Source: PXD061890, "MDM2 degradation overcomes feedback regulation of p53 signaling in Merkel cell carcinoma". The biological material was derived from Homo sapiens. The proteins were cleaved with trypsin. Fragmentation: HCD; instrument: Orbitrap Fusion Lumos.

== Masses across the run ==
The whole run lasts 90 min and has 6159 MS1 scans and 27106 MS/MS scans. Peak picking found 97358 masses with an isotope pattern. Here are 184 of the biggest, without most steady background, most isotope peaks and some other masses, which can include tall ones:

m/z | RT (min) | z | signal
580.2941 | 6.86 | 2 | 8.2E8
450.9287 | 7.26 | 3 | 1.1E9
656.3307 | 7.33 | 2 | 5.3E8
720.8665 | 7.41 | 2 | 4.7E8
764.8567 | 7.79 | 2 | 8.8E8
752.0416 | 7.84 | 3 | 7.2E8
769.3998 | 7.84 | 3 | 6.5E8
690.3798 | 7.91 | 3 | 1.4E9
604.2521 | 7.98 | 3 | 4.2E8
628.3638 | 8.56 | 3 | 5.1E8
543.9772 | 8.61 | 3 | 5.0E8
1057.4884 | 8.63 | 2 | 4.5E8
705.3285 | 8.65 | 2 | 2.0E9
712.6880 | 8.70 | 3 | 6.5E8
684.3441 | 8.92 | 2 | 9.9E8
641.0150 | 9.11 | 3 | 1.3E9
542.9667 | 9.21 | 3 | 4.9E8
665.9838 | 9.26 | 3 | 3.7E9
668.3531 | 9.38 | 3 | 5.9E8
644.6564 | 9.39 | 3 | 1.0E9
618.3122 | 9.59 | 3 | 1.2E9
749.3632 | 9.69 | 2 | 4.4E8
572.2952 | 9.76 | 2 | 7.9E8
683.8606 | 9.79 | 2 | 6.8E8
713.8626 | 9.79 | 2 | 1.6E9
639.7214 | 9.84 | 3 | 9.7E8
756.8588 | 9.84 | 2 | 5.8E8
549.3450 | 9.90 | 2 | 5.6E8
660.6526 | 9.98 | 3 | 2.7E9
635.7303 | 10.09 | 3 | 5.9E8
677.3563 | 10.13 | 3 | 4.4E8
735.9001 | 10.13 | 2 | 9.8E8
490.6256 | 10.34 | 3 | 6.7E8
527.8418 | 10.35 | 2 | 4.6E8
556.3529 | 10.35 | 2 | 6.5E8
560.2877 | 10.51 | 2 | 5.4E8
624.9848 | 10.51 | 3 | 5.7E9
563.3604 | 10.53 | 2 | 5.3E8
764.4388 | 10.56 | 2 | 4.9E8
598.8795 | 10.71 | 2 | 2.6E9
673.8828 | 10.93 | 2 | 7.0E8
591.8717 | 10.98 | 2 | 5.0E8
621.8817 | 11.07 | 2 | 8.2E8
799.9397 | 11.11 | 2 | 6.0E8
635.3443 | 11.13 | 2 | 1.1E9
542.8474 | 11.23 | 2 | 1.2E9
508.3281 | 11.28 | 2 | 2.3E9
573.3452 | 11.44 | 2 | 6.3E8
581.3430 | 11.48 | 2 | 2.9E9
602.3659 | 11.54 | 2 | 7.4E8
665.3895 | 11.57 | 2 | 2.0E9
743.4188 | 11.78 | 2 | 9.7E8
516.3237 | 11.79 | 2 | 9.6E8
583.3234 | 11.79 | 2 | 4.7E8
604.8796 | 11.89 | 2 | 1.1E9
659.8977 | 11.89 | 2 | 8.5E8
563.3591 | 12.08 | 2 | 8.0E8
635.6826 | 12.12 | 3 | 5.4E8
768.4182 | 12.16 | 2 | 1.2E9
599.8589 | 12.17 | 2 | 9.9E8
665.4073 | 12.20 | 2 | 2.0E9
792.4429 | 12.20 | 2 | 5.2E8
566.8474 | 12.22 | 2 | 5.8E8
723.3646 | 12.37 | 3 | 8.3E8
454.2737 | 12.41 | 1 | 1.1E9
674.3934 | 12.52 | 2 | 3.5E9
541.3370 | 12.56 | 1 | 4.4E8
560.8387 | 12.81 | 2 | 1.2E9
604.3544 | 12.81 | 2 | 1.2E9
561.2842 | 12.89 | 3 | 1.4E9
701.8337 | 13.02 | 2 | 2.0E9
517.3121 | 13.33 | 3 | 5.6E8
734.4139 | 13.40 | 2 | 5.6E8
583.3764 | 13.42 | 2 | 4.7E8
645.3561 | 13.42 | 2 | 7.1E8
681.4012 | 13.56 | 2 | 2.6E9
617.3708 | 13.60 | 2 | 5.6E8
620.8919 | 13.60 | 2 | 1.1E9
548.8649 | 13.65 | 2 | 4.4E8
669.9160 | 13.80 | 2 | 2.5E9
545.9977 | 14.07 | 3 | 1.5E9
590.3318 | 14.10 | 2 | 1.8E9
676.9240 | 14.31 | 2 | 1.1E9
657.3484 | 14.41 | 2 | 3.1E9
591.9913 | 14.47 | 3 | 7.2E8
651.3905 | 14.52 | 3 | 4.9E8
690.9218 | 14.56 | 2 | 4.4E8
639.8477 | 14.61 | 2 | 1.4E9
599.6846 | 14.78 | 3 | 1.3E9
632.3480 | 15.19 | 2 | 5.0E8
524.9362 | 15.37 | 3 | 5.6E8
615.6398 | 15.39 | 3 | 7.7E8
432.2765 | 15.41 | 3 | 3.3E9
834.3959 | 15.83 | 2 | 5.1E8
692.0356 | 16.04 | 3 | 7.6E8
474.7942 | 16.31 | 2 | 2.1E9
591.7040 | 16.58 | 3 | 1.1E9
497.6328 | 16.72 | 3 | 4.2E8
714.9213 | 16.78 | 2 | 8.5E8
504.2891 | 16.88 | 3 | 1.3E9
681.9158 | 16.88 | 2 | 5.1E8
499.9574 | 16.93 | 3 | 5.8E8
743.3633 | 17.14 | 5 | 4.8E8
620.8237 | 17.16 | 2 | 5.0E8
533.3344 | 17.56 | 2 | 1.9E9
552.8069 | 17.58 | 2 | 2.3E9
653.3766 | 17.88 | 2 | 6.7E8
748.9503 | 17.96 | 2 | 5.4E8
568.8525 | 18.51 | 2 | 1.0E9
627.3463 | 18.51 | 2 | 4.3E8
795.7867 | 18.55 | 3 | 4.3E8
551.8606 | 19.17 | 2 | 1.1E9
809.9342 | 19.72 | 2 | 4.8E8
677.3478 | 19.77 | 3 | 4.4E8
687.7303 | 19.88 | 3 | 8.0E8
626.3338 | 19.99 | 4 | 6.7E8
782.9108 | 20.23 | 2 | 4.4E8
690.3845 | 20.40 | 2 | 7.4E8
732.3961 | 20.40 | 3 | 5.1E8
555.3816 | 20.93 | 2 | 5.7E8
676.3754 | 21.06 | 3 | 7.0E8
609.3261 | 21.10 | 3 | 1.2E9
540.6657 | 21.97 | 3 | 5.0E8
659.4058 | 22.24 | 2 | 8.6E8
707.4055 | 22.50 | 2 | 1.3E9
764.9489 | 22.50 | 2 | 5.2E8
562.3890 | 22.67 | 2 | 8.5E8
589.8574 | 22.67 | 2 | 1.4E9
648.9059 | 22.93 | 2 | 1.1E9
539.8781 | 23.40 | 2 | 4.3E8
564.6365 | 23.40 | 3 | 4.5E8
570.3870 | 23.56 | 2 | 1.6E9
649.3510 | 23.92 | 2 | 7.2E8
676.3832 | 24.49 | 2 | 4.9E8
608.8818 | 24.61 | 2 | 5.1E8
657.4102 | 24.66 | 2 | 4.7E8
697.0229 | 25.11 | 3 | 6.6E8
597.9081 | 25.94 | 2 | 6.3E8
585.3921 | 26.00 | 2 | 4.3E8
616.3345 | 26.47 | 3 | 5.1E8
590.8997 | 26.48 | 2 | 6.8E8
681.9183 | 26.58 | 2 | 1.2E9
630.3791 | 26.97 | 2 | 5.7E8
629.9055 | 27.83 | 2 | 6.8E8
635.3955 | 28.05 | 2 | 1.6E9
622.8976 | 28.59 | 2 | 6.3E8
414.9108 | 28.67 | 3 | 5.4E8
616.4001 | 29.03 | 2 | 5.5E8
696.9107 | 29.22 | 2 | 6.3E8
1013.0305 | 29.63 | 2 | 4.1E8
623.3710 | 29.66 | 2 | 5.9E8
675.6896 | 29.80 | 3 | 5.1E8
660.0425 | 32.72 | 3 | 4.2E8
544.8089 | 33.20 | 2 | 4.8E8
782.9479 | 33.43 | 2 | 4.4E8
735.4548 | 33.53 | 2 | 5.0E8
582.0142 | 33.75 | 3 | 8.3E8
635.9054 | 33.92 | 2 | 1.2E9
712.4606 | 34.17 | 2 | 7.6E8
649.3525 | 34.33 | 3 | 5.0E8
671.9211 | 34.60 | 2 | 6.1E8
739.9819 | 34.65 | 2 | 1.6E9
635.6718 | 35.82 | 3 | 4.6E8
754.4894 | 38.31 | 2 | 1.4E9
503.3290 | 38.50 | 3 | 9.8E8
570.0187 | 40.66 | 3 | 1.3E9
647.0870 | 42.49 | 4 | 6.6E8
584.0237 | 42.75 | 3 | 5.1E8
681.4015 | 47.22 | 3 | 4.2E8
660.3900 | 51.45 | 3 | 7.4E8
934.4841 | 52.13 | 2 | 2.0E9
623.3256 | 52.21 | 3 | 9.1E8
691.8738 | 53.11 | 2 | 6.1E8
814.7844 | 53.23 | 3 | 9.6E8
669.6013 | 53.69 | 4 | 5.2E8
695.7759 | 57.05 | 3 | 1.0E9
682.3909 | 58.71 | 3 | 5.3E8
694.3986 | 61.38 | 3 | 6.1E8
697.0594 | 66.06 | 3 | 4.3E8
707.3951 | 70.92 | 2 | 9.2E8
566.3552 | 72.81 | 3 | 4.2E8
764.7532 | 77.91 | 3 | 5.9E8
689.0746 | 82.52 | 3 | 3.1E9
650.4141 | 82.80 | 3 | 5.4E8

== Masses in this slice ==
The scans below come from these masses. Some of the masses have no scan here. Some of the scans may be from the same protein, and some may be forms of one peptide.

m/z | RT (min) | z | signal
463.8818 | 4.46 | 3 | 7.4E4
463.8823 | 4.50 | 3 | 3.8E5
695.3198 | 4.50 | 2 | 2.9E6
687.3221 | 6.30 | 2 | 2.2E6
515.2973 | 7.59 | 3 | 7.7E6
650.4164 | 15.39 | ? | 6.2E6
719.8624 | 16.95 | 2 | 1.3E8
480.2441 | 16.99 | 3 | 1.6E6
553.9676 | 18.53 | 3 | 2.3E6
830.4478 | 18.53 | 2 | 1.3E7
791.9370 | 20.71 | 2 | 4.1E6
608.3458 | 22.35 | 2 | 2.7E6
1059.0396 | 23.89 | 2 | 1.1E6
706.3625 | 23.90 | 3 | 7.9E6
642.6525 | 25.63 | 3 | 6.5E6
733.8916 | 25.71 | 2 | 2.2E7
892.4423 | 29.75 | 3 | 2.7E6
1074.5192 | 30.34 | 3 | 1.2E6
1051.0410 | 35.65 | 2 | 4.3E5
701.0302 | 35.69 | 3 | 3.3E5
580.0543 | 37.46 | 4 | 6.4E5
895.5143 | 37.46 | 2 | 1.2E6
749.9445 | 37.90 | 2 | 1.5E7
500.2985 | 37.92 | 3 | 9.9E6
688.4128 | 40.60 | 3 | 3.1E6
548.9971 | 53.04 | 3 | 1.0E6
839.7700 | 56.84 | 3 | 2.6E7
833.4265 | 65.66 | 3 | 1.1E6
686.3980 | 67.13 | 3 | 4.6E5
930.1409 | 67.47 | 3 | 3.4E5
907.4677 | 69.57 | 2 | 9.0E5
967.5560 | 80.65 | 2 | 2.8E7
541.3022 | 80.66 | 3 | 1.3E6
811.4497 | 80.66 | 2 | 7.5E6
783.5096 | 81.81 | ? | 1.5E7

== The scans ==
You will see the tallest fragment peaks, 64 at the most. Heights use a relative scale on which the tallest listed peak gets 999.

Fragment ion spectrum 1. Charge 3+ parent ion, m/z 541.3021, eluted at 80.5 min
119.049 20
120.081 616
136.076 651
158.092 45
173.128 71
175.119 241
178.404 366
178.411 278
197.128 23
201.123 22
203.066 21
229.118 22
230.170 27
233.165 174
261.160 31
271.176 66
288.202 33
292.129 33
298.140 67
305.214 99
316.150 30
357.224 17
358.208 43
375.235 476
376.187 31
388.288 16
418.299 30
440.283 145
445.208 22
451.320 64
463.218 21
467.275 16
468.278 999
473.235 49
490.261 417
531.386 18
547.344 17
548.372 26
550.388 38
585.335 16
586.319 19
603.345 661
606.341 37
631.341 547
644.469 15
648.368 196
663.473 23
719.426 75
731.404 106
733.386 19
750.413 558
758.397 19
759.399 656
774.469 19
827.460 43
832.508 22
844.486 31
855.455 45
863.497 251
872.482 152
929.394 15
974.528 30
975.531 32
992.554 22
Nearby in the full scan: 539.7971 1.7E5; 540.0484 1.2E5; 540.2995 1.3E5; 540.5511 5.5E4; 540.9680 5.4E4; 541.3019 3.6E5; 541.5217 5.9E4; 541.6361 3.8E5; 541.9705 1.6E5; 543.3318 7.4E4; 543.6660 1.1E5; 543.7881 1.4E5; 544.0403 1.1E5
Possible identities:
1) (tmtpro)-YYQLFLDSLR [99%]
Peak annotations: 175.119 (y1); 288.202 (y2); 375.235 (y3); 490.261 (y4); 603.345 (y5); 750.413 (y6); 863.497 (y7); 468.278 (b1); 631.341 (b2); 759.399 (b3); 872.482 (b4); 158.092 (y1-NH3); 271.176 (y2-NH3); 357.224 (y3-H2O); 358.208 (y3-NH3); 473.235 (y4-NH3); 585.335 (y5-H2O); 586.319 (y5-NH3); 733.386 (y6-NH3); 974.528 (y8-NH3); 855.455 (b4-NH3); 440.283 (a1); 731.404 (a3); 844.486 (a4); 173.128 (SL-CO internal); 201.123 (SL internal); 203.066 (DS internal); 229.118 (LD internal); 233.165 (LF-CO internal); 261.160 (LF internal); 292.129 (YQ internal); 298.140 (LDS-H2O internal); 316.150 (LDS internal); 376.187 (FLD internal); 463.218 (FLDS internal); 120.081 (imm. F); 136.076 (imm. Y); 305.214 (tag ion); 975.531 (y8-NH3 iso1)

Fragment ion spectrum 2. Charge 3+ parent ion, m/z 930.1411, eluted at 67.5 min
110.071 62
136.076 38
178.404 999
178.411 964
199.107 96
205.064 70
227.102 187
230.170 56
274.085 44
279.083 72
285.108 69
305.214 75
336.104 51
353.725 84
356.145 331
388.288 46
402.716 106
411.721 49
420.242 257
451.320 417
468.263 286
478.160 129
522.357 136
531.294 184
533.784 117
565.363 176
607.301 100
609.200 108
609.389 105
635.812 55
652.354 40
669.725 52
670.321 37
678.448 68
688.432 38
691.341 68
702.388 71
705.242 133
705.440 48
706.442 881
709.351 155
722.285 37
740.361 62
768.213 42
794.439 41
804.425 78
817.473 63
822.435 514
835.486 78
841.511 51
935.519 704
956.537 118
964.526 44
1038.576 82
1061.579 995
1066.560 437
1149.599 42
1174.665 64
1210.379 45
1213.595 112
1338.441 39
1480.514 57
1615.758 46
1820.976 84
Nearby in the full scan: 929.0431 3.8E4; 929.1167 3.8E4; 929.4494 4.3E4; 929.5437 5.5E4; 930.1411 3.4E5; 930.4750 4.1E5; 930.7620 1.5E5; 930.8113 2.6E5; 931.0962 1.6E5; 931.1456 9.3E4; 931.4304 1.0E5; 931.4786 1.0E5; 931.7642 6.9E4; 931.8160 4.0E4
Possible identities:
1) (tmtpro)-N(deam)GMTLLMM(ox)GSADALPEEPSAK(tmtpro) [99%]
Peak annotations: 451.320 (y1); 522.357 (y2); 609.389 (y3); 706.442 (y4); 353.725 (y4++); 835.486 (y5); 964.526 (y6); 1061.579 (y7); 531.294 (y7++); 1174.665 (y8); 420.242 (b1); 709.351 (b4); 822.435 (b5); 935.519 (b6); 1066.560 (b7); 1213.595 (b8); 688.432 (y4-H2O); 817.473 (y5-H2O); 691.341 (b4-H2O); 804.425 (b5-H2O); 1149.599 (b8-CH4SO); 794.439 (a5); 199.107 (PE-CO internal); 205.064 (M(ox)G internal); 227.102 (PE internal); 279.083 (MM(ox) internal); 336.104 (MM(ox)G internal); 356.145 (PEE internal); 305.214 (tag ion)

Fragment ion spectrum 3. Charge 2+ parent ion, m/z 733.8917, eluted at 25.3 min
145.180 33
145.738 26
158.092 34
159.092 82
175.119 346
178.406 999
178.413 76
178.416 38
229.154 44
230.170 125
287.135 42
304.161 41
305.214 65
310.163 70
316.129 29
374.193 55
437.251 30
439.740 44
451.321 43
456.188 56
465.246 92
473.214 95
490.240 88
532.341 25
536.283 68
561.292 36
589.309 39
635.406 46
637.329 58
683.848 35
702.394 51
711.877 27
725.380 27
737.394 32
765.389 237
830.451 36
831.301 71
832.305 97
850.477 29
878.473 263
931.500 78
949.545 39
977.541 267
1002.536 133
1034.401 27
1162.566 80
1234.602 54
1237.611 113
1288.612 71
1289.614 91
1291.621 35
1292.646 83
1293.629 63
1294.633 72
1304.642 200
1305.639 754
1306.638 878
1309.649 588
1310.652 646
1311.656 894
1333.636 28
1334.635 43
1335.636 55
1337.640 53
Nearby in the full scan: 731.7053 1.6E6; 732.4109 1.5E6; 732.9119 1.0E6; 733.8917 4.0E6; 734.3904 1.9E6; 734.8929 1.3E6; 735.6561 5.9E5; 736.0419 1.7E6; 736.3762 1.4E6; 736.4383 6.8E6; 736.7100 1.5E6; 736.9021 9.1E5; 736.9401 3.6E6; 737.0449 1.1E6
Possible identities:
1) (tmtpro)-C(cam)ATQLVWER [99%]
Peak annotations: 175.119 (y1); 304.161 (y2); 490.240 (y3); 589.309 (y4); 702.394 (y5); 830.451 (y6); 931.500 (y7); 1002.536 (y8); 465.246 (b1); 536.283 (b2); 637.329 (b3); 765.389 (b4); 878.473 (b5); 977.541 (b6); 158.092 (y1-NH3); 287.135 (y2-NH3); 473.214 (y3-NH3); 437.251 (a1); 737.394 (a4); 850.477 (a5); 949.545 (a6); 725.380 (precursor-NH3++); 159.092 (imm. W); 305.214 (tag ion)

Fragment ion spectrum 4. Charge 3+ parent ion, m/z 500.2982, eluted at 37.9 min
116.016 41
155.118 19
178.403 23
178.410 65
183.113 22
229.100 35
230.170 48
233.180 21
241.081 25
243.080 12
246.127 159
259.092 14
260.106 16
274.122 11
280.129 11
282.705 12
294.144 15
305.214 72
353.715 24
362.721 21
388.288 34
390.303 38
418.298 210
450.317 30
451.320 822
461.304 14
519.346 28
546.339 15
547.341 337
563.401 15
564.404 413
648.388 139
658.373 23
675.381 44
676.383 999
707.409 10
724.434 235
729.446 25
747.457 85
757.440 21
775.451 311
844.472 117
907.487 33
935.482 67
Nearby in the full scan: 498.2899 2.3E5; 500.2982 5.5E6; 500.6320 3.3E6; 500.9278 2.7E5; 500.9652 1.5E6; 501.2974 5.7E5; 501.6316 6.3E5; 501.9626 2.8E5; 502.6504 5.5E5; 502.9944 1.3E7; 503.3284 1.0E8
Possible identities:
1) (tmtpro)-LEEVC(cam)LK(tmtpro) [99%]
Peak annotations: 451.320 (y1); 564.404 (y2); 282.705 (y2++); 724.434 (y3); 362.721 (y3++); 418.298 (b1); 547.341 (b2); 676.383 (b3); 775.451 (b4); 935.482 (b5); 707.409 (y3-NH3); 658.373 (b3-H2O); 757.440 (b4-H2O); 390.303 (a1); 519.346 (a2); 648.388 (a3); 747.457 (a4); 907.487 (a5); 241.081 (EE-H2O internal); 246.127 (C(cam)L-CO internal); 259.092 (EE internal); 260.106 (VC(cam) internal); 274.122 (C(cam)L internal); 305.214 (tag ion)

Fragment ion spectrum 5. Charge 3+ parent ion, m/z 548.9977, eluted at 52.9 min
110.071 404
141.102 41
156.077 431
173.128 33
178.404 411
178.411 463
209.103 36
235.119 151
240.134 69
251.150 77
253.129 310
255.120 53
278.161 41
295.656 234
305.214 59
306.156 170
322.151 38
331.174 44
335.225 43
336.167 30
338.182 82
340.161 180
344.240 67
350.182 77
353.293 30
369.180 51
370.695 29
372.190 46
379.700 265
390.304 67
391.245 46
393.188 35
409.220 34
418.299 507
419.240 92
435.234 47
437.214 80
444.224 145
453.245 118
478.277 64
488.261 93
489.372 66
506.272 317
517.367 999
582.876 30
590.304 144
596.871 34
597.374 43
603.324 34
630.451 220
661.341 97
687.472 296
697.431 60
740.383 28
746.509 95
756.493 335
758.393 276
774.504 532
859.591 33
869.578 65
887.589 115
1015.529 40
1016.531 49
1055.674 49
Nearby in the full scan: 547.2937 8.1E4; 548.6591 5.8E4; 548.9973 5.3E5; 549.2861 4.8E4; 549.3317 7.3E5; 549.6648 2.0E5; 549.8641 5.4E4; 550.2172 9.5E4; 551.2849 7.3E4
Possible identities:
1) (tmtpro)-LVIGSLPAHLSPH [99%]
Peak annotations: 156.077 (y1); 253.129 (y2); 340.161 (y3); 453.245 (y4); 590.304 (y5); 295.656 (y5++); 661.341 (y6); 331.174 (y6++); 758.393 (y7); 379.700 (y7++); 1015.529 (y10); 418.299 (b1); 517.367 (b2); 630.451 (b3); 687.472 (b4); 774.504 (b5); 887.589 (b6); 1055.674 (b8); 596.871 (b9++); 235.119 (y2-H2O); 322.151 (y3-H2O); 435.234 (y4-H2O); 740.383 (y7-H2O); 370.695 (y7-H2O++); 756.493 (b5-H2O); 869.578 (b6-H2O); 390.304 (a1); 489.372 (a2); 746.509 (a5); 859.591 (a6); 209.103 (AH internal); 251.150 (HL internal); 306.156 (PAH internal); 338.182 (HLS internal); 409.220 (AHLS internal); 419.240 (LPAH internal); 506.272 (PAHLS internal); 603.324 (PAHLSP internal); 110.071 (imm. H); 305.214 (tag ion); 597.374 (b9++ iso1); 1016.531 (y10 iso1)

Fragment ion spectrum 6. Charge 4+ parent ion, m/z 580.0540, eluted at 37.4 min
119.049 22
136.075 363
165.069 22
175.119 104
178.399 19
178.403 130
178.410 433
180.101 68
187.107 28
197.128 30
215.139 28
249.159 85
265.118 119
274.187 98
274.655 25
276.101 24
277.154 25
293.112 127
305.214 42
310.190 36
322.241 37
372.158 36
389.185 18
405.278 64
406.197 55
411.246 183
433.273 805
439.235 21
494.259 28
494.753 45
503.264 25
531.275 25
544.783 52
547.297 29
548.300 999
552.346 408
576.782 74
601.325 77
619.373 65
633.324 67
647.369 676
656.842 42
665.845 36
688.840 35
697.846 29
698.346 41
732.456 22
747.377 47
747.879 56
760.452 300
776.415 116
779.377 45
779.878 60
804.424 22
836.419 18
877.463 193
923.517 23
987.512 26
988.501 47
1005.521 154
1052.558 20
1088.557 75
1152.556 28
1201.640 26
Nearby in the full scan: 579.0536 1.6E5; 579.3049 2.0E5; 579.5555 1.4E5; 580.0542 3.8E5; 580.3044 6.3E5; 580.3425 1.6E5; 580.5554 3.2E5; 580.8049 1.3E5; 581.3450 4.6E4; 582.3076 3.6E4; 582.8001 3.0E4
Possible identities:
1) (tmtpro)-QDVLYELM(ox)QTEVHHVR [99%]
Peak annotations: 175.119 (y1); 274.187 (y2); 411.246 (y3); 274.655 (y4++); 776.415 (y6); 877.463 (y7); 439.235 (y7++); 1005.521 (y8); 503.264 (y8++); 1152.556 (y9); 576.782 (y9++); 633.324 (y10++); 697.846 (y11++); 779.377 (y12++); 433.273 (b1); 548.300 (b2); 647.369 (b3); 760.452 (b4); 923.517 (b5); 1052.558 (b6); 987.512 (y8-H2O); 988.501 (y8-NH3); 494.259 (y8-H2O++); 494.753 (y8-NH3++); 1088.557 (y9-CH4SO); 544.783 (y9-CH4SO++); 1201.640 (y10-CH4SO); 601.325 (y10-CH4SO++); 665.845 (y11-CH4SO++); 688.840 (y11-H2O++); 747.377 (y12-CH4SO++); 531.275 (b2-NH3); 405.278 (a1); 619.373 (a3); 732.456 (a4); 249.159 (LY-CO internal); 265.118 (YE-CO internal); 276.101 (M(ox)Q internal); 277.154 (LY internal); 293.112 (YE internal); 389.185 (LM(ox)Q internal); 406.197 (LYE internal); 136.075 (imm. Y); 305.214 (tag ion); 698.346 (y11++ iso1); 747.879 (y12-CH4SO++ iso1); 779.878 (y12++ iso1)

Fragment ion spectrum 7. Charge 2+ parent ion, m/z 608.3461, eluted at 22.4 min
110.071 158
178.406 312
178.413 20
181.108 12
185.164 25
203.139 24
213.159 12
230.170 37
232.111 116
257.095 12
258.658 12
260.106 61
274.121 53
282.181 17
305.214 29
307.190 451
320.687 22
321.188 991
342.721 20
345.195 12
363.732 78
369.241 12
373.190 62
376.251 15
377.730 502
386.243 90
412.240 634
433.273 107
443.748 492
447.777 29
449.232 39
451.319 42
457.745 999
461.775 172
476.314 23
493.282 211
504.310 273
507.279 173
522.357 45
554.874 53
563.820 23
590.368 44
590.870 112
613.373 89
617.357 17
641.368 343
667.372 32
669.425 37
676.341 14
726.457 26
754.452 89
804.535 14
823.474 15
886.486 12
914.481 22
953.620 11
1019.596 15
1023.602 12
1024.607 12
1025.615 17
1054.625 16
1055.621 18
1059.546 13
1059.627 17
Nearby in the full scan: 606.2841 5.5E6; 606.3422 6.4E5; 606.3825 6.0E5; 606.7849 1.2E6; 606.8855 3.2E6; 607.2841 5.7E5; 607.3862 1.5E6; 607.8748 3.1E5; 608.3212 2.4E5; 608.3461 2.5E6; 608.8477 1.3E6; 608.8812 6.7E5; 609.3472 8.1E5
Possible identities:
1) (tmtpro)-QAHLC(cam)VLA [99%]
Peak annotations: 203.139 (y2); 433.273 (b1); 504.310 (b2); 641.368 (b3); 754.452 (b4); 377.730 (b4++); 914.481 (b5); 457.745 (b5++); 507.279 (b6++); 563.820 (b7++); 449.232 (b5-NH3++); 476.314 (a2); 613.373 (a3); 726.457 (a4); 886.486 (a5); 373.190 (LC(cam)V internal); 110.071 (imm. H); 305.214 (tag ion)

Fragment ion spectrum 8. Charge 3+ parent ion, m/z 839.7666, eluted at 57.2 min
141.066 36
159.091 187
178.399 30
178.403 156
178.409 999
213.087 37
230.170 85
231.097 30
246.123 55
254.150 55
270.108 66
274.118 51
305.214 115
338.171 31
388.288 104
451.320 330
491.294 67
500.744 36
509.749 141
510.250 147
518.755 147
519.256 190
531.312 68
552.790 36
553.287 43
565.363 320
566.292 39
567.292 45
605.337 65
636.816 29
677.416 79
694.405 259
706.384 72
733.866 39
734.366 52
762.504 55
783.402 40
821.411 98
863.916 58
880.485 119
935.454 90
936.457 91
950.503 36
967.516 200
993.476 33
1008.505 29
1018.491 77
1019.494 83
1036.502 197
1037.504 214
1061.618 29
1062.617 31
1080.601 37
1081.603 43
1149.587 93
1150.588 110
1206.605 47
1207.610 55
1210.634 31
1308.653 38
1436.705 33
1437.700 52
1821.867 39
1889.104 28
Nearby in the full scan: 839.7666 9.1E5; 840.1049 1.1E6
Possible identities:
1) (tmtpro)-WNTDNTLGTEISWENK(tmtpro) at M+1 [75%]
Peak annotations: 451.320 (y1); 565.363 (y2); 694.405 (y3); 880.485 (y4); 967.516 (y5); 1080.601 (y6); 491.294 (b1); 605.337 (b2); 706.384 (b3); 821.411 (b4); 935.454 (b5); 1036.502 (b6); 1149.587 (b7); 1206.605 (b8); 1436.705 (b10); 1018.491 (b6-H2O); 1008.505 (a6); 159.091 (imm. W); 305.214 (tag ion); 936.457 (b5 iso1); 1019.494 (b6-H2O iso1); 1037.504 (b6 iso1); 1081.603 (y6 iso1); 1150.588 (b7 iso1); 1207.610 (b8 iso1); 1437.700 (b10 iso1)

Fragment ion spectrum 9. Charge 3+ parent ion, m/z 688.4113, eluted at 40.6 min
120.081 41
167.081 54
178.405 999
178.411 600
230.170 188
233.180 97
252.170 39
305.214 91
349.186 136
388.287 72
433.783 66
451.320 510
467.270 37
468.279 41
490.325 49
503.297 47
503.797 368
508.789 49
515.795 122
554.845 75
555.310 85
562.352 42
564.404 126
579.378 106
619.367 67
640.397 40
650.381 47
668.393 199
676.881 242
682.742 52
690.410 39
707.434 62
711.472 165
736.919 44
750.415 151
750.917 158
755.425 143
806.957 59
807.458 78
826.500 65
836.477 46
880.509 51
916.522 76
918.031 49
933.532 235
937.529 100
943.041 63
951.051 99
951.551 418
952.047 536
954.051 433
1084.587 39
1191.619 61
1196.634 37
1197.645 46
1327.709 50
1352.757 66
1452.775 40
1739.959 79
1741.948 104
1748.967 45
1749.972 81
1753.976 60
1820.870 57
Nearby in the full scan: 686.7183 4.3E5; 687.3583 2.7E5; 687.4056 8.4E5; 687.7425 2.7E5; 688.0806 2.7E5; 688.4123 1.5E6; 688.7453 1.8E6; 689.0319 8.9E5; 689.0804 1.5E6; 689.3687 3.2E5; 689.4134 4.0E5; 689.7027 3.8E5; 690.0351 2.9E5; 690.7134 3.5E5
Possible identities:
1) (tmtpro)-K(tmtpro)ELEEDFIK(tmtpro) [99%]
Peak annotations: 451.320 (y1); 564.404 (y2); 711.472 (y3); 826.500 (y4); 1084.587 (y6); 433.783 (b2++); 490.325 (b3++); 554.845 (b4++); 619.367 (b5++); 1352.757 (b6); 676.881 (b6++); 750.415 (b7++); 806.957 (b8++); 937.529 (y5-H2O); 682.742 (precursor-NH3+++); 120.081 (imm. F); 305.214 (tag ion); 750.917 (b7++ iso1); 807.458 (b8++ iso1)

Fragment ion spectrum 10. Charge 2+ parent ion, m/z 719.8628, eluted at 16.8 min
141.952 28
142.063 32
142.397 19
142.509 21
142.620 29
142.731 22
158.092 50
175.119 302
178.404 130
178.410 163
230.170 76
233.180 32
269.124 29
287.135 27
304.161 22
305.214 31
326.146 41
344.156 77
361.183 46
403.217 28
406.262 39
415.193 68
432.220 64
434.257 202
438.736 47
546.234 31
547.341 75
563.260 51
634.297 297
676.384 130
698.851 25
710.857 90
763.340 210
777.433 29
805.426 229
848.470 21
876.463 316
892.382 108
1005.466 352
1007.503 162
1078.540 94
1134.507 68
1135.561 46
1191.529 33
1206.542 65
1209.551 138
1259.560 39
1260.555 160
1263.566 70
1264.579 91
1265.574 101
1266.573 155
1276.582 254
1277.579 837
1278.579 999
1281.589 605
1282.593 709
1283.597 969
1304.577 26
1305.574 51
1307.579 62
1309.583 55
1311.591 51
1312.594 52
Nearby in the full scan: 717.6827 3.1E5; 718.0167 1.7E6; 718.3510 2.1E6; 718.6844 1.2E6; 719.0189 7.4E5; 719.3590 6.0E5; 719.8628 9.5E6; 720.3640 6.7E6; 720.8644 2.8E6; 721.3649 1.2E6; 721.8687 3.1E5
Possible identities:
1) (tmtpro)-ELEEAMAGER [99%]
Peak annotations: 175.119 (y1); 304.161 (y2); 361.183 (y3); 432.220 (y4); 563.260 (y5); 634.297 (y6); 763.340 (y7); 892.382 (y8); 1005.466 (y9); 434.257 (b1); 547.341 (b2); 676.384 (b3); 805.426 (b4); 876.463 (b5); 1007.503 (b6); 1078.540 (b7); 1135.561 (b8); 158.092 (y1-NH3); 287.135 (y2-NH3); 344.156 (y3-NH3); 415.193 (y4-NH3); 546.234 (y5-NH3); 406.262 (a1); 777.433 (a4); 848.470 (a5); 710.857 (precursor-H2O++); 305.214 (tag ion)

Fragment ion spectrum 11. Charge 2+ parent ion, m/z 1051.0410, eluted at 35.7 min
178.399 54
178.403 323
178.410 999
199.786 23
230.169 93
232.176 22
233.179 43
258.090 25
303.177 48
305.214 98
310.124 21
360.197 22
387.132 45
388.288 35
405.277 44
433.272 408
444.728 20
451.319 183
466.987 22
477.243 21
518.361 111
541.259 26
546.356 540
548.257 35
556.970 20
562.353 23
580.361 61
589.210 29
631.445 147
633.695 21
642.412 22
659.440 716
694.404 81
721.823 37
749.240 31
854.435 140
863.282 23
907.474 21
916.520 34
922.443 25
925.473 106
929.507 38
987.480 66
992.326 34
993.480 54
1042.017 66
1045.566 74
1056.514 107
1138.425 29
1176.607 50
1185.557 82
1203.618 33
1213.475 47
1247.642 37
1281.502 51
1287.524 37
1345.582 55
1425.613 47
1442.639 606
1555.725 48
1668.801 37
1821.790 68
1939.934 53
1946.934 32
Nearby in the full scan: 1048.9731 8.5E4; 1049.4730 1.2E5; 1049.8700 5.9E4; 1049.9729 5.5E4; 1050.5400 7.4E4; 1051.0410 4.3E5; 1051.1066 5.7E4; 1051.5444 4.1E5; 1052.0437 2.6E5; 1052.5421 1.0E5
Possible identities:
1) (tmtpro)-QLLPC(cam)EMAC(cam)NEK(tmtpro) [99%]
Peak annotations: 451.319 (y1); 580.361 (y2); 694.404 (y3); 854.435 (y4); 925.473 (y5); 1056.514 (y6); 1185.557 (y7); 1345.582 (y8); 1442.639 (y9); 721.823 (y9++); 1555.725 (y10); 1668.801 (y11); 433.272 (b1); 546.356 (b2); 659.440 (b3); 916.520 (b5); 1045.566 (b6); 1176.607 (b7); 1247.642 (b8); 562.353 (y2-H2O); 1425.613 (y9-NH3); 642.412 (b3-NH3); 405.277 (a1); 518.361 (a2); 631.445 (a3); 258.090 (PC(cam) internal); 387.132 (PC(cam)E internal); 589.210 (PC(cam)EMA internal); 749.240 (PC(cam)EMAC(cam) internal); 305.214 (tag ion)

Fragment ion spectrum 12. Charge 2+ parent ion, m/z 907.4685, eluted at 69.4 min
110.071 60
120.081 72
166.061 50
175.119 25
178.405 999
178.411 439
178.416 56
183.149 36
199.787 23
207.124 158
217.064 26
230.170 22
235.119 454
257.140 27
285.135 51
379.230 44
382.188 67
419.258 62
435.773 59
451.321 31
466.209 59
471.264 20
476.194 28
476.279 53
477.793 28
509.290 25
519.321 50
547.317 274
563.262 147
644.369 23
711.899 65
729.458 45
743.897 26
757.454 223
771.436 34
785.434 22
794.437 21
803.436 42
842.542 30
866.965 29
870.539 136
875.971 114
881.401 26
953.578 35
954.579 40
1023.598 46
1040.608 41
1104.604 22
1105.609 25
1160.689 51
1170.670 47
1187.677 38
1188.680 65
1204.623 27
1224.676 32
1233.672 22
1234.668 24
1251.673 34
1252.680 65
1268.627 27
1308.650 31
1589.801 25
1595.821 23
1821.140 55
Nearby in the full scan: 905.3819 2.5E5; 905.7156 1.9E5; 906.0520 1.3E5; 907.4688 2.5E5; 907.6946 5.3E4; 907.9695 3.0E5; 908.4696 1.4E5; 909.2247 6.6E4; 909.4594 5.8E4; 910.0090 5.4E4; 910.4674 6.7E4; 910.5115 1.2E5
Possible identities:
1) (tmtpro)-NGAPIIM(ox)SFPHFY [99%]
Peak annotations: 466.209 (y3); 563.262 (y4); 419.258 (b1); 476.279 (b2); 547.317 (b3); 644.369 (b4); 757.454 (b5); 870.539 (b6); 1104.604 (b8); 1251.673 (b9); 953.578 (b7-CH4SO); 1040.608 (b8-CH4SO); 1187.677 (b9-CH4SO); 1233.672 (b9-H2O); 519.321 (a3); 729.458 (a5); 842.542 (a6); 382.188 (FPH internal); 471.264 (PIIM(ox) internal); 110.071 (imm. H); 120.081 (imm. F); 954.579 (b7-CH4SO iso1); 1105.609 (b8 iso1); 1234.668 (b9-H2O iso1)

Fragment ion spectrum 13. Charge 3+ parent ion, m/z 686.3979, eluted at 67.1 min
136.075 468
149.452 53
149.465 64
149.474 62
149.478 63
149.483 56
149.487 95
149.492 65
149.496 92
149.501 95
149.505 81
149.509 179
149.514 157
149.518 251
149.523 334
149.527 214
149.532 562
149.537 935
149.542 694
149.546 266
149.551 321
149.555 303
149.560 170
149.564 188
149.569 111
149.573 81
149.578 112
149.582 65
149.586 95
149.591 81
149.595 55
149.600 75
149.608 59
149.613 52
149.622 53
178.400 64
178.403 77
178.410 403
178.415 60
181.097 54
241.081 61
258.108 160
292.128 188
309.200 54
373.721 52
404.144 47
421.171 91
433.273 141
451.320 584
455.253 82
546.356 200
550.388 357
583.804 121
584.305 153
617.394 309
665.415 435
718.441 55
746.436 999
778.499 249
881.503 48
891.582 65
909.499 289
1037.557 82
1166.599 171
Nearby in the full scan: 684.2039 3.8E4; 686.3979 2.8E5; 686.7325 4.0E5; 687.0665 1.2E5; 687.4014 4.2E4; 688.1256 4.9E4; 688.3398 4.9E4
Possible identities:
1) (tmtpro)-QLAEYQELLDVK(tmtpro) [99%]
Peak annotations: 451.320 (y1); 550.388 (y2); 665.415 (y3); 778.499 (y4); 891.582 (y5); 433.273 (b1); 546.356 (b2); 617.394 (b3); 746.436 (b4); 909.499 (b5); 1037.557 (b6); 1166.599 (b7); 718.441 (a4); 881.503 (a5); 421.171 (EYQ internal); 136.075 (imm. Y)

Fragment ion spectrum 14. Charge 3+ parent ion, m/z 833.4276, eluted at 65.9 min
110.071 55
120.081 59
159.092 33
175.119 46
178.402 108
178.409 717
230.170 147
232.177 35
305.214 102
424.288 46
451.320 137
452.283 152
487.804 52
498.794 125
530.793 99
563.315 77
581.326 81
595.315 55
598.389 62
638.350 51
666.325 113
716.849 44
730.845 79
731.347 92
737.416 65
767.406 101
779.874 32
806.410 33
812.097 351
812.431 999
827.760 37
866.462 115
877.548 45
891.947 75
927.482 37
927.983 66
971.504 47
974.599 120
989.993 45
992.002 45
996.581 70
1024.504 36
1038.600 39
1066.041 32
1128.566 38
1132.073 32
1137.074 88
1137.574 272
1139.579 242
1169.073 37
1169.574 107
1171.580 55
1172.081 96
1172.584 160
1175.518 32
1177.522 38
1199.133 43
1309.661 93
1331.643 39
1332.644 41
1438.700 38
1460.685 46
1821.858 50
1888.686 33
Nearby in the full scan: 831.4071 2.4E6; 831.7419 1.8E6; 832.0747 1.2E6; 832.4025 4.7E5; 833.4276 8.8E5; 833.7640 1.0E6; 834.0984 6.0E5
Possible identities:
1) (tmtpro)-FEGVELNTDEPPM(ox)VFK(tmtpro) with a sodium ion in place of a proton (+21.982 Da) (unlocalised) [90%]
Peak annotations: 451.320 (y1); 598.389 (y2); 1038.600 (y6); 452.283 (b1); 581.326 (b2); 638.350 (b3); 737.416 (b4); 866.462 (b5); 1331.643 (b9); 1460.685 (b10); 877.548 (y5-CH4SO); 974.599 (y6-CH4SO); 563.315 (b2-H2O); 424.288 (a1); 812.097 (precursor-CH4SO+++); 827.760 (precursor-NH3+++); 120.081 (imm. F); 305.214 (tag ion); 812.431 (precursor-CH4SO+++ iso1); 1332.644 (b9 iso1)

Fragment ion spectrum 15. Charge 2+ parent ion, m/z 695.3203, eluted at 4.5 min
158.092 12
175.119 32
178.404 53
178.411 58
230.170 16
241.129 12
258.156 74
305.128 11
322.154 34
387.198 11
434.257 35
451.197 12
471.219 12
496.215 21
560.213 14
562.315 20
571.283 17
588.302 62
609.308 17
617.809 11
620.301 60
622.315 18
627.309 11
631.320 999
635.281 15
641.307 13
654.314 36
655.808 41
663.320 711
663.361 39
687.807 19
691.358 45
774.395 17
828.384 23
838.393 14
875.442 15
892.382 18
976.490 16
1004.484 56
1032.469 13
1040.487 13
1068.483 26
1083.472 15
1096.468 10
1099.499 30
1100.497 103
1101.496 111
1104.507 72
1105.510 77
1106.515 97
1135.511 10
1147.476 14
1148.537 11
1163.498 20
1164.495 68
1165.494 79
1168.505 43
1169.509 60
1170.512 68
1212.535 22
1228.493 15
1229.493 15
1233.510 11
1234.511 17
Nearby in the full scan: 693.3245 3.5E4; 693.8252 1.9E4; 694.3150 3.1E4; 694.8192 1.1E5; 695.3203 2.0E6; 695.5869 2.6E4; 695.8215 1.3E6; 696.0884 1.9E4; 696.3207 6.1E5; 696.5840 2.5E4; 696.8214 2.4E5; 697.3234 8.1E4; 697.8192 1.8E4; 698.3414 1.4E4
Possible identities:
1) (tmtpro)-EQEM(ox)TEM(ox)R [90%]
Peak annotations: 175.119 (y1); 322.154 (y2); 451.197 (y3); 434.257 (b1); 562.315 (b2); 691.358 (b3); 838.393 (b4); 1068.483 (b6); 158.092 (y1-NH3); 258.156 (y2-CH4SO); 305.128 (y2-NH3); 387.198 (y3-CH4SO); 635.281 (y5-CH4SO); 892.382 (y7-CH4SO); 774.395 (b4-CH4SO); 875.442 (b5-CH4SO); 1004.484 (b6-CH4SO); 663.361 (a3); 1040.487 (a6); 663.320 (precursor-CH4SO++)

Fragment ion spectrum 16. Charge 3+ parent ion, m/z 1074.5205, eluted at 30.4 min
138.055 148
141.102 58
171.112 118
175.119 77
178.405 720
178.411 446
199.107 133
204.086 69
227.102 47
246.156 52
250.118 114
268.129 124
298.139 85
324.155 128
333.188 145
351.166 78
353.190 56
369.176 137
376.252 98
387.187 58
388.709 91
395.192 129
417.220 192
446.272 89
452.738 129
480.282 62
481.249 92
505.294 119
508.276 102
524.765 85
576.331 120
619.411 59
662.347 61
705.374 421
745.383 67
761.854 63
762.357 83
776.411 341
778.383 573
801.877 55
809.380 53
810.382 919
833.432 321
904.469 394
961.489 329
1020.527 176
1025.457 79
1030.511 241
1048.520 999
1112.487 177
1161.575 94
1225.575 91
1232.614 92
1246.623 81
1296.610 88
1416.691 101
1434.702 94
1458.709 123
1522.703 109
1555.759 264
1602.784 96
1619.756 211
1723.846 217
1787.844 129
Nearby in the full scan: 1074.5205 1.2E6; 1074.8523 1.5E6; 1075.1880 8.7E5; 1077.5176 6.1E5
Possible identities:
1) (tmtpro)-AEAEAGAGSPTSTPAPPEALSSEM(ox)SELSAR [99%]
Peak annotations: 175.119 (y1); 246.156 (y2); 333.188 (y3); 446.272 (y4); 662.347 (y6); 809.380 (y7); 1025.457 (y9); 1112.487 (y10); 1225.575 (y11); 1296.610 (y12); 1522.703 (y14); 761.854 (y14++); 1619.756 (y15); 810.382 (y15++); 1787.844 (y17); 376.252 (b1); 505.294 (b2); 576.331 (b3); 705.374 (b4); 776.411 (b5); 833.432 (b6); 904.469 (b7); 961.489 (b8); 1048.520 (b9); 1246.623 (b11); 1434.702 (b13); 1602.784 (b15); 745.383 (y7-CH4SO); 1161.575 (y11-CH4SO); 1232.614 (y12-CH4SO); 1458.709 (y14-CH4SO); 1555.759 (y15-CH4SO); 778.383 (y15-CH4SO++); 1723.846 (y17-CH4SO); 1030.511 (b9-H2O); 1416.691 (b13-H2O); 1020.527 (a9); 171.112 (PT-CO internal); 199.107 (PT internal); 227.102 (PE internal); 298.139 (PEA internal); 324.155 (PPE internal); 387.187 (PTST internal); 395.192 (APPE internal); 508.276 (PPEAL internal); 762.357 (y14++ iso1)

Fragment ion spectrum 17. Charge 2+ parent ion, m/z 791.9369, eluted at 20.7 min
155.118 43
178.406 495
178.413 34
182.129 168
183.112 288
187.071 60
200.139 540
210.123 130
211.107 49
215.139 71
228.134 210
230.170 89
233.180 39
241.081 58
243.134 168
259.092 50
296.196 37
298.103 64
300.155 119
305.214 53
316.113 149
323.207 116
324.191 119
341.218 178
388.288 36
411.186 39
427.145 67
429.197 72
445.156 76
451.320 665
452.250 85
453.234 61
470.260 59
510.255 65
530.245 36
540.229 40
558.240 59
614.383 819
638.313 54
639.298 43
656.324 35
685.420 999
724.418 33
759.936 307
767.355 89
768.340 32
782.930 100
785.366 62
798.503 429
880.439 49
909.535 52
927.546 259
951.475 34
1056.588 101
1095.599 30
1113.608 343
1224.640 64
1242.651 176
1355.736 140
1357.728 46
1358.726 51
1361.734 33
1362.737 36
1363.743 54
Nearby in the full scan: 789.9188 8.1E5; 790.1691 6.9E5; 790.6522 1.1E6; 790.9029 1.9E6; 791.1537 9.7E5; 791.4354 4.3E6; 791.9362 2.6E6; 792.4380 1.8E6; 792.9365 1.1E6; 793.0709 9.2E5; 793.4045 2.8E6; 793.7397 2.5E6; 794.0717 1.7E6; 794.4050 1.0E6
Possible identities:
1) QVLEGEEIAYK(tmtpro) [99%]
Peak annotations: 451.320 (y1); 614.383 (y2); 685.420 (y3); 798.503 (y4); 927.546 (y5); 1056.588 (y6); 1113.608 (y7); 1242.651 (y8); 1355.736 (y9); 228.134 (b2); 341.218 (b3); 470.260 (b4); 656.324 (b6); 785.366 (b7); 909.535 (y5-H2O); 1095.599 (y7-H2O); 1224.640 (y8-H2O); 210.123 (b2-H2O); 211.107 (b2-NH3); 323.207 (b3-H2O); 324.191 (b3-NH3); 452.250 (b4-H2O); 453.234 (b4-NH3); 510.255 (b5-NH3); 638.313 (b6-H2O); 639.298 (b6-NH3); 767.355 (b7-H2O); 768.340 (b7-NH3); 880.439 (b8-H2O); 951.475 (b9-H2O); 200.139 (a2); 782.930 (precursor-H2O++); 187.071 (EG internal); 215.139 (LE-CO internal); 241.081 (EE-H2O internal); 243.134 (LE internal); 259.092 (EE internal); 298.103 (EGE-H2O internal); 300.155 (LEG internal); 316.113 (EGE internal); 429.197 (LEGE internal); 445.156 (EGEE internal); 305.214 (tag ion)

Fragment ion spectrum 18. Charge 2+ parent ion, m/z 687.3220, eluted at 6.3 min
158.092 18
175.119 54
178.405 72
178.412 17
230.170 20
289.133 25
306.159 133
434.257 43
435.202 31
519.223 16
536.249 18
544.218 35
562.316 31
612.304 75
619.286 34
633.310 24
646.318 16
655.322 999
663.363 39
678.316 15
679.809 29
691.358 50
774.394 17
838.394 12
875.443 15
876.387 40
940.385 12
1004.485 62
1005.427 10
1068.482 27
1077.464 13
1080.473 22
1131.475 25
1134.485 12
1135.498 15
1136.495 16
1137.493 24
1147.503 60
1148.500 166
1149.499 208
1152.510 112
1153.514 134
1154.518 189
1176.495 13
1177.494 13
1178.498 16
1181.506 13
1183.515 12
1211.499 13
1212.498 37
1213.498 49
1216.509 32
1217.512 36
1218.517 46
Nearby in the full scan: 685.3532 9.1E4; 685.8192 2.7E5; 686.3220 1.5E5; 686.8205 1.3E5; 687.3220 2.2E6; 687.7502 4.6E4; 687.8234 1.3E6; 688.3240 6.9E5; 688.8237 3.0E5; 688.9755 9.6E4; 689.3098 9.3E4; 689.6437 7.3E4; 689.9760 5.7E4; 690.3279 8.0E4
Relative to scan 15, this peptide measures about 16.00 Da lighter. Recurring here: that scan's b1, b2, b3, b4, b6 and y1. Shifted by that mass: that scan's y2 to 306.159, y3 to 435.202.
Possible identities:
1) (tmtpro)-EQEM(ox)TEMR [99%]
Peak annotations: 175.119 (y1); 306.159 (y2); 435.202 (y3); 536.249 (y4); 940.385 (y7); 434.257 (b1); 562.316 (b2); 691.358 (b3); 838.394 (b4); 1068.482 (b6); 158.092 (y1-NH3); 289.133 (y2-NH3); 519.223 (y4-NH3); 619.286 (y5-CH4SO); 876.387 (y7-CH4SO); 774.394 (b4-CH4SO); 875.443 (b5-CH4SO); 1004.485 (b6-CH4SO); 1181.506 (b7-H2O); 663.363 (a3); 655.322 (precursor-CH4SO++); 678.316 (precursor-H2O++)

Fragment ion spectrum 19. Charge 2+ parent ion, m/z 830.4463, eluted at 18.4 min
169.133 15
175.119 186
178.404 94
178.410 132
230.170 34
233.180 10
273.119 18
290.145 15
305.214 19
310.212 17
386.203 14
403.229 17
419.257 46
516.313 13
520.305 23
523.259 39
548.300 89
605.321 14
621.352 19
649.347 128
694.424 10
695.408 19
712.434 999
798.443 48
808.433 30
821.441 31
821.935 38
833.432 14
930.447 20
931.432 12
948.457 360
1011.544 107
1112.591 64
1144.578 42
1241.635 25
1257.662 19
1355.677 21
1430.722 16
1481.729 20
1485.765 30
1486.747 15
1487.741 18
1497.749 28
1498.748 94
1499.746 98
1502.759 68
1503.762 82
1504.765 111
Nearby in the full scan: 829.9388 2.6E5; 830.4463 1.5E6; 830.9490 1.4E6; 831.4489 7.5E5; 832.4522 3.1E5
Possible identities:
1) (tmtpro)-NETPSDPVIIDR [99%]
Peak annotations: 175.119 (y1); 290.145 (y2); 403.229 (y3); 516.313 (y4); 712.434 (y6); 1011.544 (y9); 1112.591 (y10); 1241.635 (y11); 419.257 (b1); 548.300 (b2); 649.347 (b3); 833.432 (b5); 948.457 (b6); 1144.578 (b8); 1257.662 (b9); 1485.765 (b11); 273.119 (y2-NH3); 386.203 (y3-NH3); 694.424 (y6-H2O); 695.408 (y6-NH3); 930.447 (b6-H2O); 931.432 (b6-NH3); 520.305 (a2); 621.352 (a3); 821.441 (precursor-H2O++); 821.935 (precursor-NH3++); 310.212 (PVI internal); 305.214 (tag ion)

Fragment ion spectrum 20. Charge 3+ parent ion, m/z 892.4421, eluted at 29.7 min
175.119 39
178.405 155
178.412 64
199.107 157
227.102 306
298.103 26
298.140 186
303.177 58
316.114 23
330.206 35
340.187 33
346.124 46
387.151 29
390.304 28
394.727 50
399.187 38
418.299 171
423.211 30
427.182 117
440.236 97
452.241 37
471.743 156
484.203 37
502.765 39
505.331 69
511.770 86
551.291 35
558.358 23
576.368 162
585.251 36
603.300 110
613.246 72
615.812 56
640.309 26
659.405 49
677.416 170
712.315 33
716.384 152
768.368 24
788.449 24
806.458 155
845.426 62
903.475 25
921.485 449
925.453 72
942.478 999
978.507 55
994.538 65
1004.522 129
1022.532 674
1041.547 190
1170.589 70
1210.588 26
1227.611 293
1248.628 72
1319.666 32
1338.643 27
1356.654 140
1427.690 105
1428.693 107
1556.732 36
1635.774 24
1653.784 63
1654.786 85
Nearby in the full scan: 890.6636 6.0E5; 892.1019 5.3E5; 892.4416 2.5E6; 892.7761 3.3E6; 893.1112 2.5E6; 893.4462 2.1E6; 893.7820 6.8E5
Possible identities:
1) (tmtpro)-ISATEDTPEAEGEVPELYHQR [99%]
Peak annotations: 175.119 (y1); 303.177 (y2); 440.236 (y3); 603.300 (y4); 716.384 (y5); 845.426 (y6); 942.478 (y7); 471.743 (y7++); 1041.547 (y8); 1170.589 (y9); 1227.611 (y10); 1356.654 (y11); 1427.690 (y12); 1556.732 (y13); 1653.784 (y14); 418.299 (b1); 505.331 (b2); 576.368 (b3); 677.416 (b4); 806.458 (b5); 921.485 (b6); 1022.532 (b7); 1248.628 (b9); 1319.666 (b10); 925.453 (y7-NH3); 1210.588 (y10-NH3); 1338.643 (y11-H2O); 1635.774 (y14-H2O); 558.358 (b3-H2O); 659.405 (b4-H2O); 788.449 (b5-H2O); 903.475 (b6-H2O); 1004.522 (b7-H2O); 390.304 (a1); 994.538 (a7); 199.107 (TP internal); 227.102 (PE internal); 298.103 (EGE-H2O internal); 298.140 (PEA internal); 316.114 (EGE internal); 340.187 (PEL internal); 346.124 (TED internal); 387.151 (EAEG internal); 399.187 (TPEA internal); 427.182 (PEAE internal); 484.203 (PEAEG internal); 613.246 (PEAEGE internal); 640.309 (PELYH internal); 768.368 (PELYHQ internal); 1428.693 (y12 iso1); 1654.786 (y14 iso1)

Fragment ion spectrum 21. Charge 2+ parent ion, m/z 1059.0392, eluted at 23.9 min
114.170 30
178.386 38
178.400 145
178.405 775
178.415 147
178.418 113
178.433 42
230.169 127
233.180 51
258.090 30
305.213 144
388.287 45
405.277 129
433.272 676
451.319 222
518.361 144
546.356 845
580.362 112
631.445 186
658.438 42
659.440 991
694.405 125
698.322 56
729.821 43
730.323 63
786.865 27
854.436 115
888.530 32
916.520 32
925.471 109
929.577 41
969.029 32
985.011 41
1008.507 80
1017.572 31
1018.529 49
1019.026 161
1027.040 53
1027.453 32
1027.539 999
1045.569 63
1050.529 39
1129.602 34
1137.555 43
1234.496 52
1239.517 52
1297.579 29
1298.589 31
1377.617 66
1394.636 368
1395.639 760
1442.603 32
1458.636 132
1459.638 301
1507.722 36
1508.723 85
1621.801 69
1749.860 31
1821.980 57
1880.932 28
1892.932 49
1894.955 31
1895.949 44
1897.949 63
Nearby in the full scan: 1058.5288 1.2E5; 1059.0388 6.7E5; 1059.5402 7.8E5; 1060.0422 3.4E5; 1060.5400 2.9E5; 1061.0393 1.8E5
Against scan 11, this peptide measures about 16.00 Da heavier. Recurring here: that scan's b3, b5, b6, y1, y2, y3, y4 and y5. Moved by the same mass, divided by the ion's charge: scan 11's y9 to 1458.636, y9++ to 729.821.
Possible identities:
1) (tmtpro)-QLLPC(cam)EM(ox)AC(cam)NEK(tmtpro) [99%]
Peak annotations: 451.319 (y1); 580.362 (y2); 694.405 (y3); 854.436 (y4); 925.471 (y5); 1458.636 (y9); 729.821 (y9++); 433.272 (b1); 546.356 (b2); 659.440 (b3); 916.520 (b5); 1045.569 (b6); 1008.507 (y6-CH4SO); 1137.555 (y7-CH4SO); 1297.579 (y8-CH4SO); 1394.636 (y9-CH4SO); 1507.722 (y10-CH4SO); 405.277 (a1); 518.361 (a2); 631.445 (a3); 888.530 (a5); 1017.572 (a6); 1027.040 (precursor-CH4SO++); 1050.529 (precursor-NH3++); 258.090 (PC(cam) internal); 305.213 (tag ion); 730.323 (y9++ iso1); 1298.589 (y8-CH4SO iso1)

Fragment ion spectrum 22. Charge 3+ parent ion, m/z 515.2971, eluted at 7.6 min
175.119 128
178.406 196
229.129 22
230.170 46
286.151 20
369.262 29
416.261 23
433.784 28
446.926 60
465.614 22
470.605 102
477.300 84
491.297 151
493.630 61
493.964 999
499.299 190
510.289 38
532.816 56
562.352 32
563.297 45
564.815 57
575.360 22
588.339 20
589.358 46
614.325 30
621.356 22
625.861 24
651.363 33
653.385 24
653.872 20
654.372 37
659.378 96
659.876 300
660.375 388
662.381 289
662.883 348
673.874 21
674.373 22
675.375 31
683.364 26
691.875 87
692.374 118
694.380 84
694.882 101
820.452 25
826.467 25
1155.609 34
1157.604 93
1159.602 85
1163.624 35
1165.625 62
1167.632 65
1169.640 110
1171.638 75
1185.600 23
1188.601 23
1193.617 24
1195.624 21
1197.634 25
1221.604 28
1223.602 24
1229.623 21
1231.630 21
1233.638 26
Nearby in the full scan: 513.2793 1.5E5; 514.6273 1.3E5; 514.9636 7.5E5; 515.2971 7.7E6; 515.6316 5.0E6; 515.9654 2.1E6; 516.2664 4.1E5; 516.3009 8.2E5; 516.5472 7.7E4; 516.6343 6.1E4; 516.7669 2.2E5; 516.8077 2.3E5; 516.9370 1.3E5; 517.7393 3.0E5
Possible identities:
1) (tmtpro)-K(tmtpro)EDM(ox)LQR [90%]
Peak annotations: 175.119 (y1); 416.261 (y3); 563.297 (y4); 369.262 (b1++); 433.784 (b2++); 491.297 (b3++); 564.815 (b4++); 621.356 (b5++); 286.151 (y2-NH3); 499.299 (y4-CH4SO); 614.325 (y5-CH4SO); 493.964 (precursor-CH4SO+++)

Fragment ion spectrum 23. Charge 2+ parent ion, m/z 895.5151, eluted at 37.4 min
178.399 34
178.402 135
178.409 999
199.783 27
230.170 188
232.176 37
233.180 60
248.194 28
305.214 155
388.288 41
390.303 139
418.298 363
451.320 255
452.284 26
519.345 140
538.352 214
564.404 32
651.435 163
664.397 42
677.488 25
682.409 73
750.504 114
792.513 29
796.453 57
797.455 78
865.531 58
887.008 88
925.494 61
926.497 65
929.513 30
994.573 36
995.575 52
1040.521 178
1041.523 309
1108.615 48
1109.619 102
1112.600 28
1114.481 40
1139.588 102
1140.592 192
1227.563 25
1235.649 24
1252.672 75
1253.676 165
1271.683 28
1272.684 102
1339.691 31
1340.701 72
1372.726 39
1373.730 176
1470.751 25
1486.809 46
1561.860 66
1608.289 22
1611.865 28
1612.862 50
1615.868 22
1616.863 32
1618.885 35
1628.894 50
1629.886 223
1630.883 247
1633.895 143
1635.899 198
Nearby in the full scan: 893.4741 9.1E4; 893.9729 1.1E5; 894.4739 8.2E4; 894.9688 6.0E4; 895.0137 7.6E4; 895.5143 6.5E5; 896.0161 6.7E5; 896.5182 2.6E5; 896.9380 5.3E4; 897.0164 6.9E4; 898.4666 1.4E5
Possible identities:
1) (tmtpro)-ITYNEDVLSK(tmtpro) [99%]
Peak annotations: 451.320 (y1); 538.352 (y2); 651.435 (y3); 750.504 (y4); 865.531 (y5); 994.573 (y6); 1108.615 (y7); 1271.683 (y8); 1372.726 (y9); 418.298 (b1); 519.345 (b2); 682.409 (b3); 796.453 (b4); 925.494 (b5); 1040.521 (b6); 1139.588 (b7); 1252.672 (b8); 1253.676 (y8-H2O); 664.397 (b3-H2O); 1235.649 (b8-NH3); 390.303 (a1); 305.214 (tag ion); 926.497 (b5 iso1)

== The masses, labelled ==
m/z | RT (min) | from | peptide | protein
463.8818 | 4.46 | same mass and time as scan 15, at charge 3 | (tmtpro)-EQEM(ox)TEM(ox)R | LMNB2
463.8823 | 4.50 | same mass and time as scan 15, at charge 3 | (tmtpro)-EQEM(ox)TEM(ox)R | LMNB2
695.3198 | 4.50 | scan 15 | (tmtpro)-EQEM(ox)TEM(ox)R | LMNB2
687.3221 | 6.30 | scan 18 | (tmtpro)-EQEM(ox)TEMR | LMNB2
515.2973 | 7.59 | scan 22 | (tmtpro)-K(tmtpro)EDM(ox)LQR | ARHGEF18
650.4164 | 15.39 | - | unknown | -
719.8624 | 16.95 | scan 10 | (tmtpro)-ELEEAMAGER | LMNB2
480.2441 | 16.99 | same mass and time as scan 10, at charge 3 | (tmtpro)-ELEEAMAGER | LMNB2
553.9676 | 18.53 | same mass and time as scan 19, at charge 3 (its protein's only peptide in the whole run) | (tmtpro)-NETPSDPVIIDR | EBF1 (or a close relative) (rests on one peptide)
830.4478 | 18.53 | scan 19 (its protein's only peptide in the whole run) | (tmtpro)-NETPSDPVIIDR | EBF1 (or a close relative) (rests on one peptide)
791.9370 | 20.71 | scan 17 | QVLEGEEIAYK(tmtpro) | LMNB2
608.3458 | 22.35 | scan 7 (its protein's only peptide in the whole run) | (tmtpro)-QAHLC(cam)VLA | RPS12 (rests on one peptide)
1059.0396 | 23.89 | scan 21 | (tmtpro)-QLLPC(cam)EM(ox)AC(cam)NEK(tmtpro) | NANS
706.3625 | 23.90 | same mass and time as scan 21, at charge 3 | (tmtpro)-QLLPC(cam)EM(ox)AC(cam)NEK(tmtpro) | NANS
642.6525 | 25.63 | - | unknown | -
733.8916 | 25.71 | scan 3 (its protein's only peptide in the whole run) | (tmtpro)-C(cam)ATQLVWER | SRR (rests on one peptide)
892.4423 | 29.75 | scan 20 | (tmtpro)-ISATEDTPEAEGEVPELYHQR | KIFBP
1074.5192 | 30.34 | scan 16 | (tmtpro)-AEAEAGAGSPTSTPAPPEALSSEM(ox)SELSAR | CAMSAP3
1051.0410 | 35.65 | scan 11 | (tmtpro)-QLLPC(cam)EMAC(cam)NEK(tmtpro) | NANS
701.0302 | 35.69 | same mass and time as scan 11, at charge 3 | (tmtpro)-QLLPC(cam)EMAC(cam)NEK(tmtpro) | NANS
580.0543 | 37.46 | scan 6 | (tmtpro)-QDVLYELM(ox)QTEVHHVR | ARHGEF18
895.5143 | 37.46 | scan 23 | (tmtpro)-ITYNEDVLSK(tmtpro) | ZNRF2
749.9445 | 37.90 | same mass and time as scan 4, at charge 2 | (tmtpro)-LEEVC(cam)LK(tmtpro) | CAMSAP3
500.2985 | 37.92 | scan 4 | (tmtpro)-LEEVC(cam)LK(tmtpro) | CAMSAP3
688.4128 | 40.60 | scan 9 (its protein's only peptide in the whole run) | (tmtpro)-K(tmtpro)ELEEDFIK(tmtpro) | COTL1 (rests on one peptide)
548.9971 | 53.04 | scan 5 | (tmtpro)-LVIGSLPAHLSPH | ZNRF2
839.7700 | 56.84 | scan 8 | (tmtpro)-WNTDNTLGTEISWENK(tmtpro) at M+1 (uncertain) | VDAC3, if the peptide is right
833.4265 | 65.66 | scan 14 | (tmtpro)-FEGVELNTDEPPM(ox)VFK(tmtpro) and a sodium ion in place of a proton (+21.982 Da), position not fixed by the fragments | USP14
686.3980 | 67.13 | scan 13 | (tmtpro)-QLAEYQELLDVK(tmtpro) | LMNB2
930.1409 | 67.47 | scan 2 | (tmtpro)-N(deam)GMTLLMM(ox)GSADALPEEPSAK(tmtpro) | USP14
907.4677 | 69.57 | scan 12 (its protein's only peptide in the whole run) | (tmtpro)-NGAPIIM(ox)SFPHFY | SCARB2 (rests on one peptide)
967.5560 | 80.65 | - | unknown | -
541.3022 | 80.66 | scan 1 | (tmtpro)-YYQLFLDSLR | KIFBP
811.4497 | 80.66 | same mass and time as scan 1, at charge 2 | (tmtpro)-YYQLFLDSLR | KIFBP
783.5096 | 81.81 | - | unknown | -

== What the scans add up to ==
- Scans 1 and 20: 2 peptides of KIF-binding protein (KIFBP, Q96EK5). These scans cover residues 286-306 and 516-525 of its 621 residues.
- Scans 2 and 14: 2 peptides of Ubiquitin carboxyl-terminal hydrolase 14 (USP14, P54578). These scans cover residues 15-30 and 65-85 of its 494 residues.
- Scans 4 and 16: 2 peptides of Calmodulin-regulated spectrin-associated protein 3 (CAMSAP3, Q9P1Y5). These scans cover residues 252-258 and 577-606 of its 1249 residues.
- Scans 5 and 23: 2 peptides of E3 ubiquitin-protein ligase ZNRF2 (ZNRF2, Q8NHG8). These scans cover residues 141-153 and 185-194 of its 242 residues.
- Scans 6 and 22: 2 peptides of Rho guanine nucleotide exchange factor 18 (ARHGEF18, Q6ZSZ5). These scans cover residues 449-464 and 677-683 of its 1361 residues.
- Scans 10, 13, 15, 17 and 18: 4 peptides of Lamin-B2 (LMNB2, Q03252). These scans cover residues 337-346, 357-364, 370-381 and 506-516 of its 620 residues.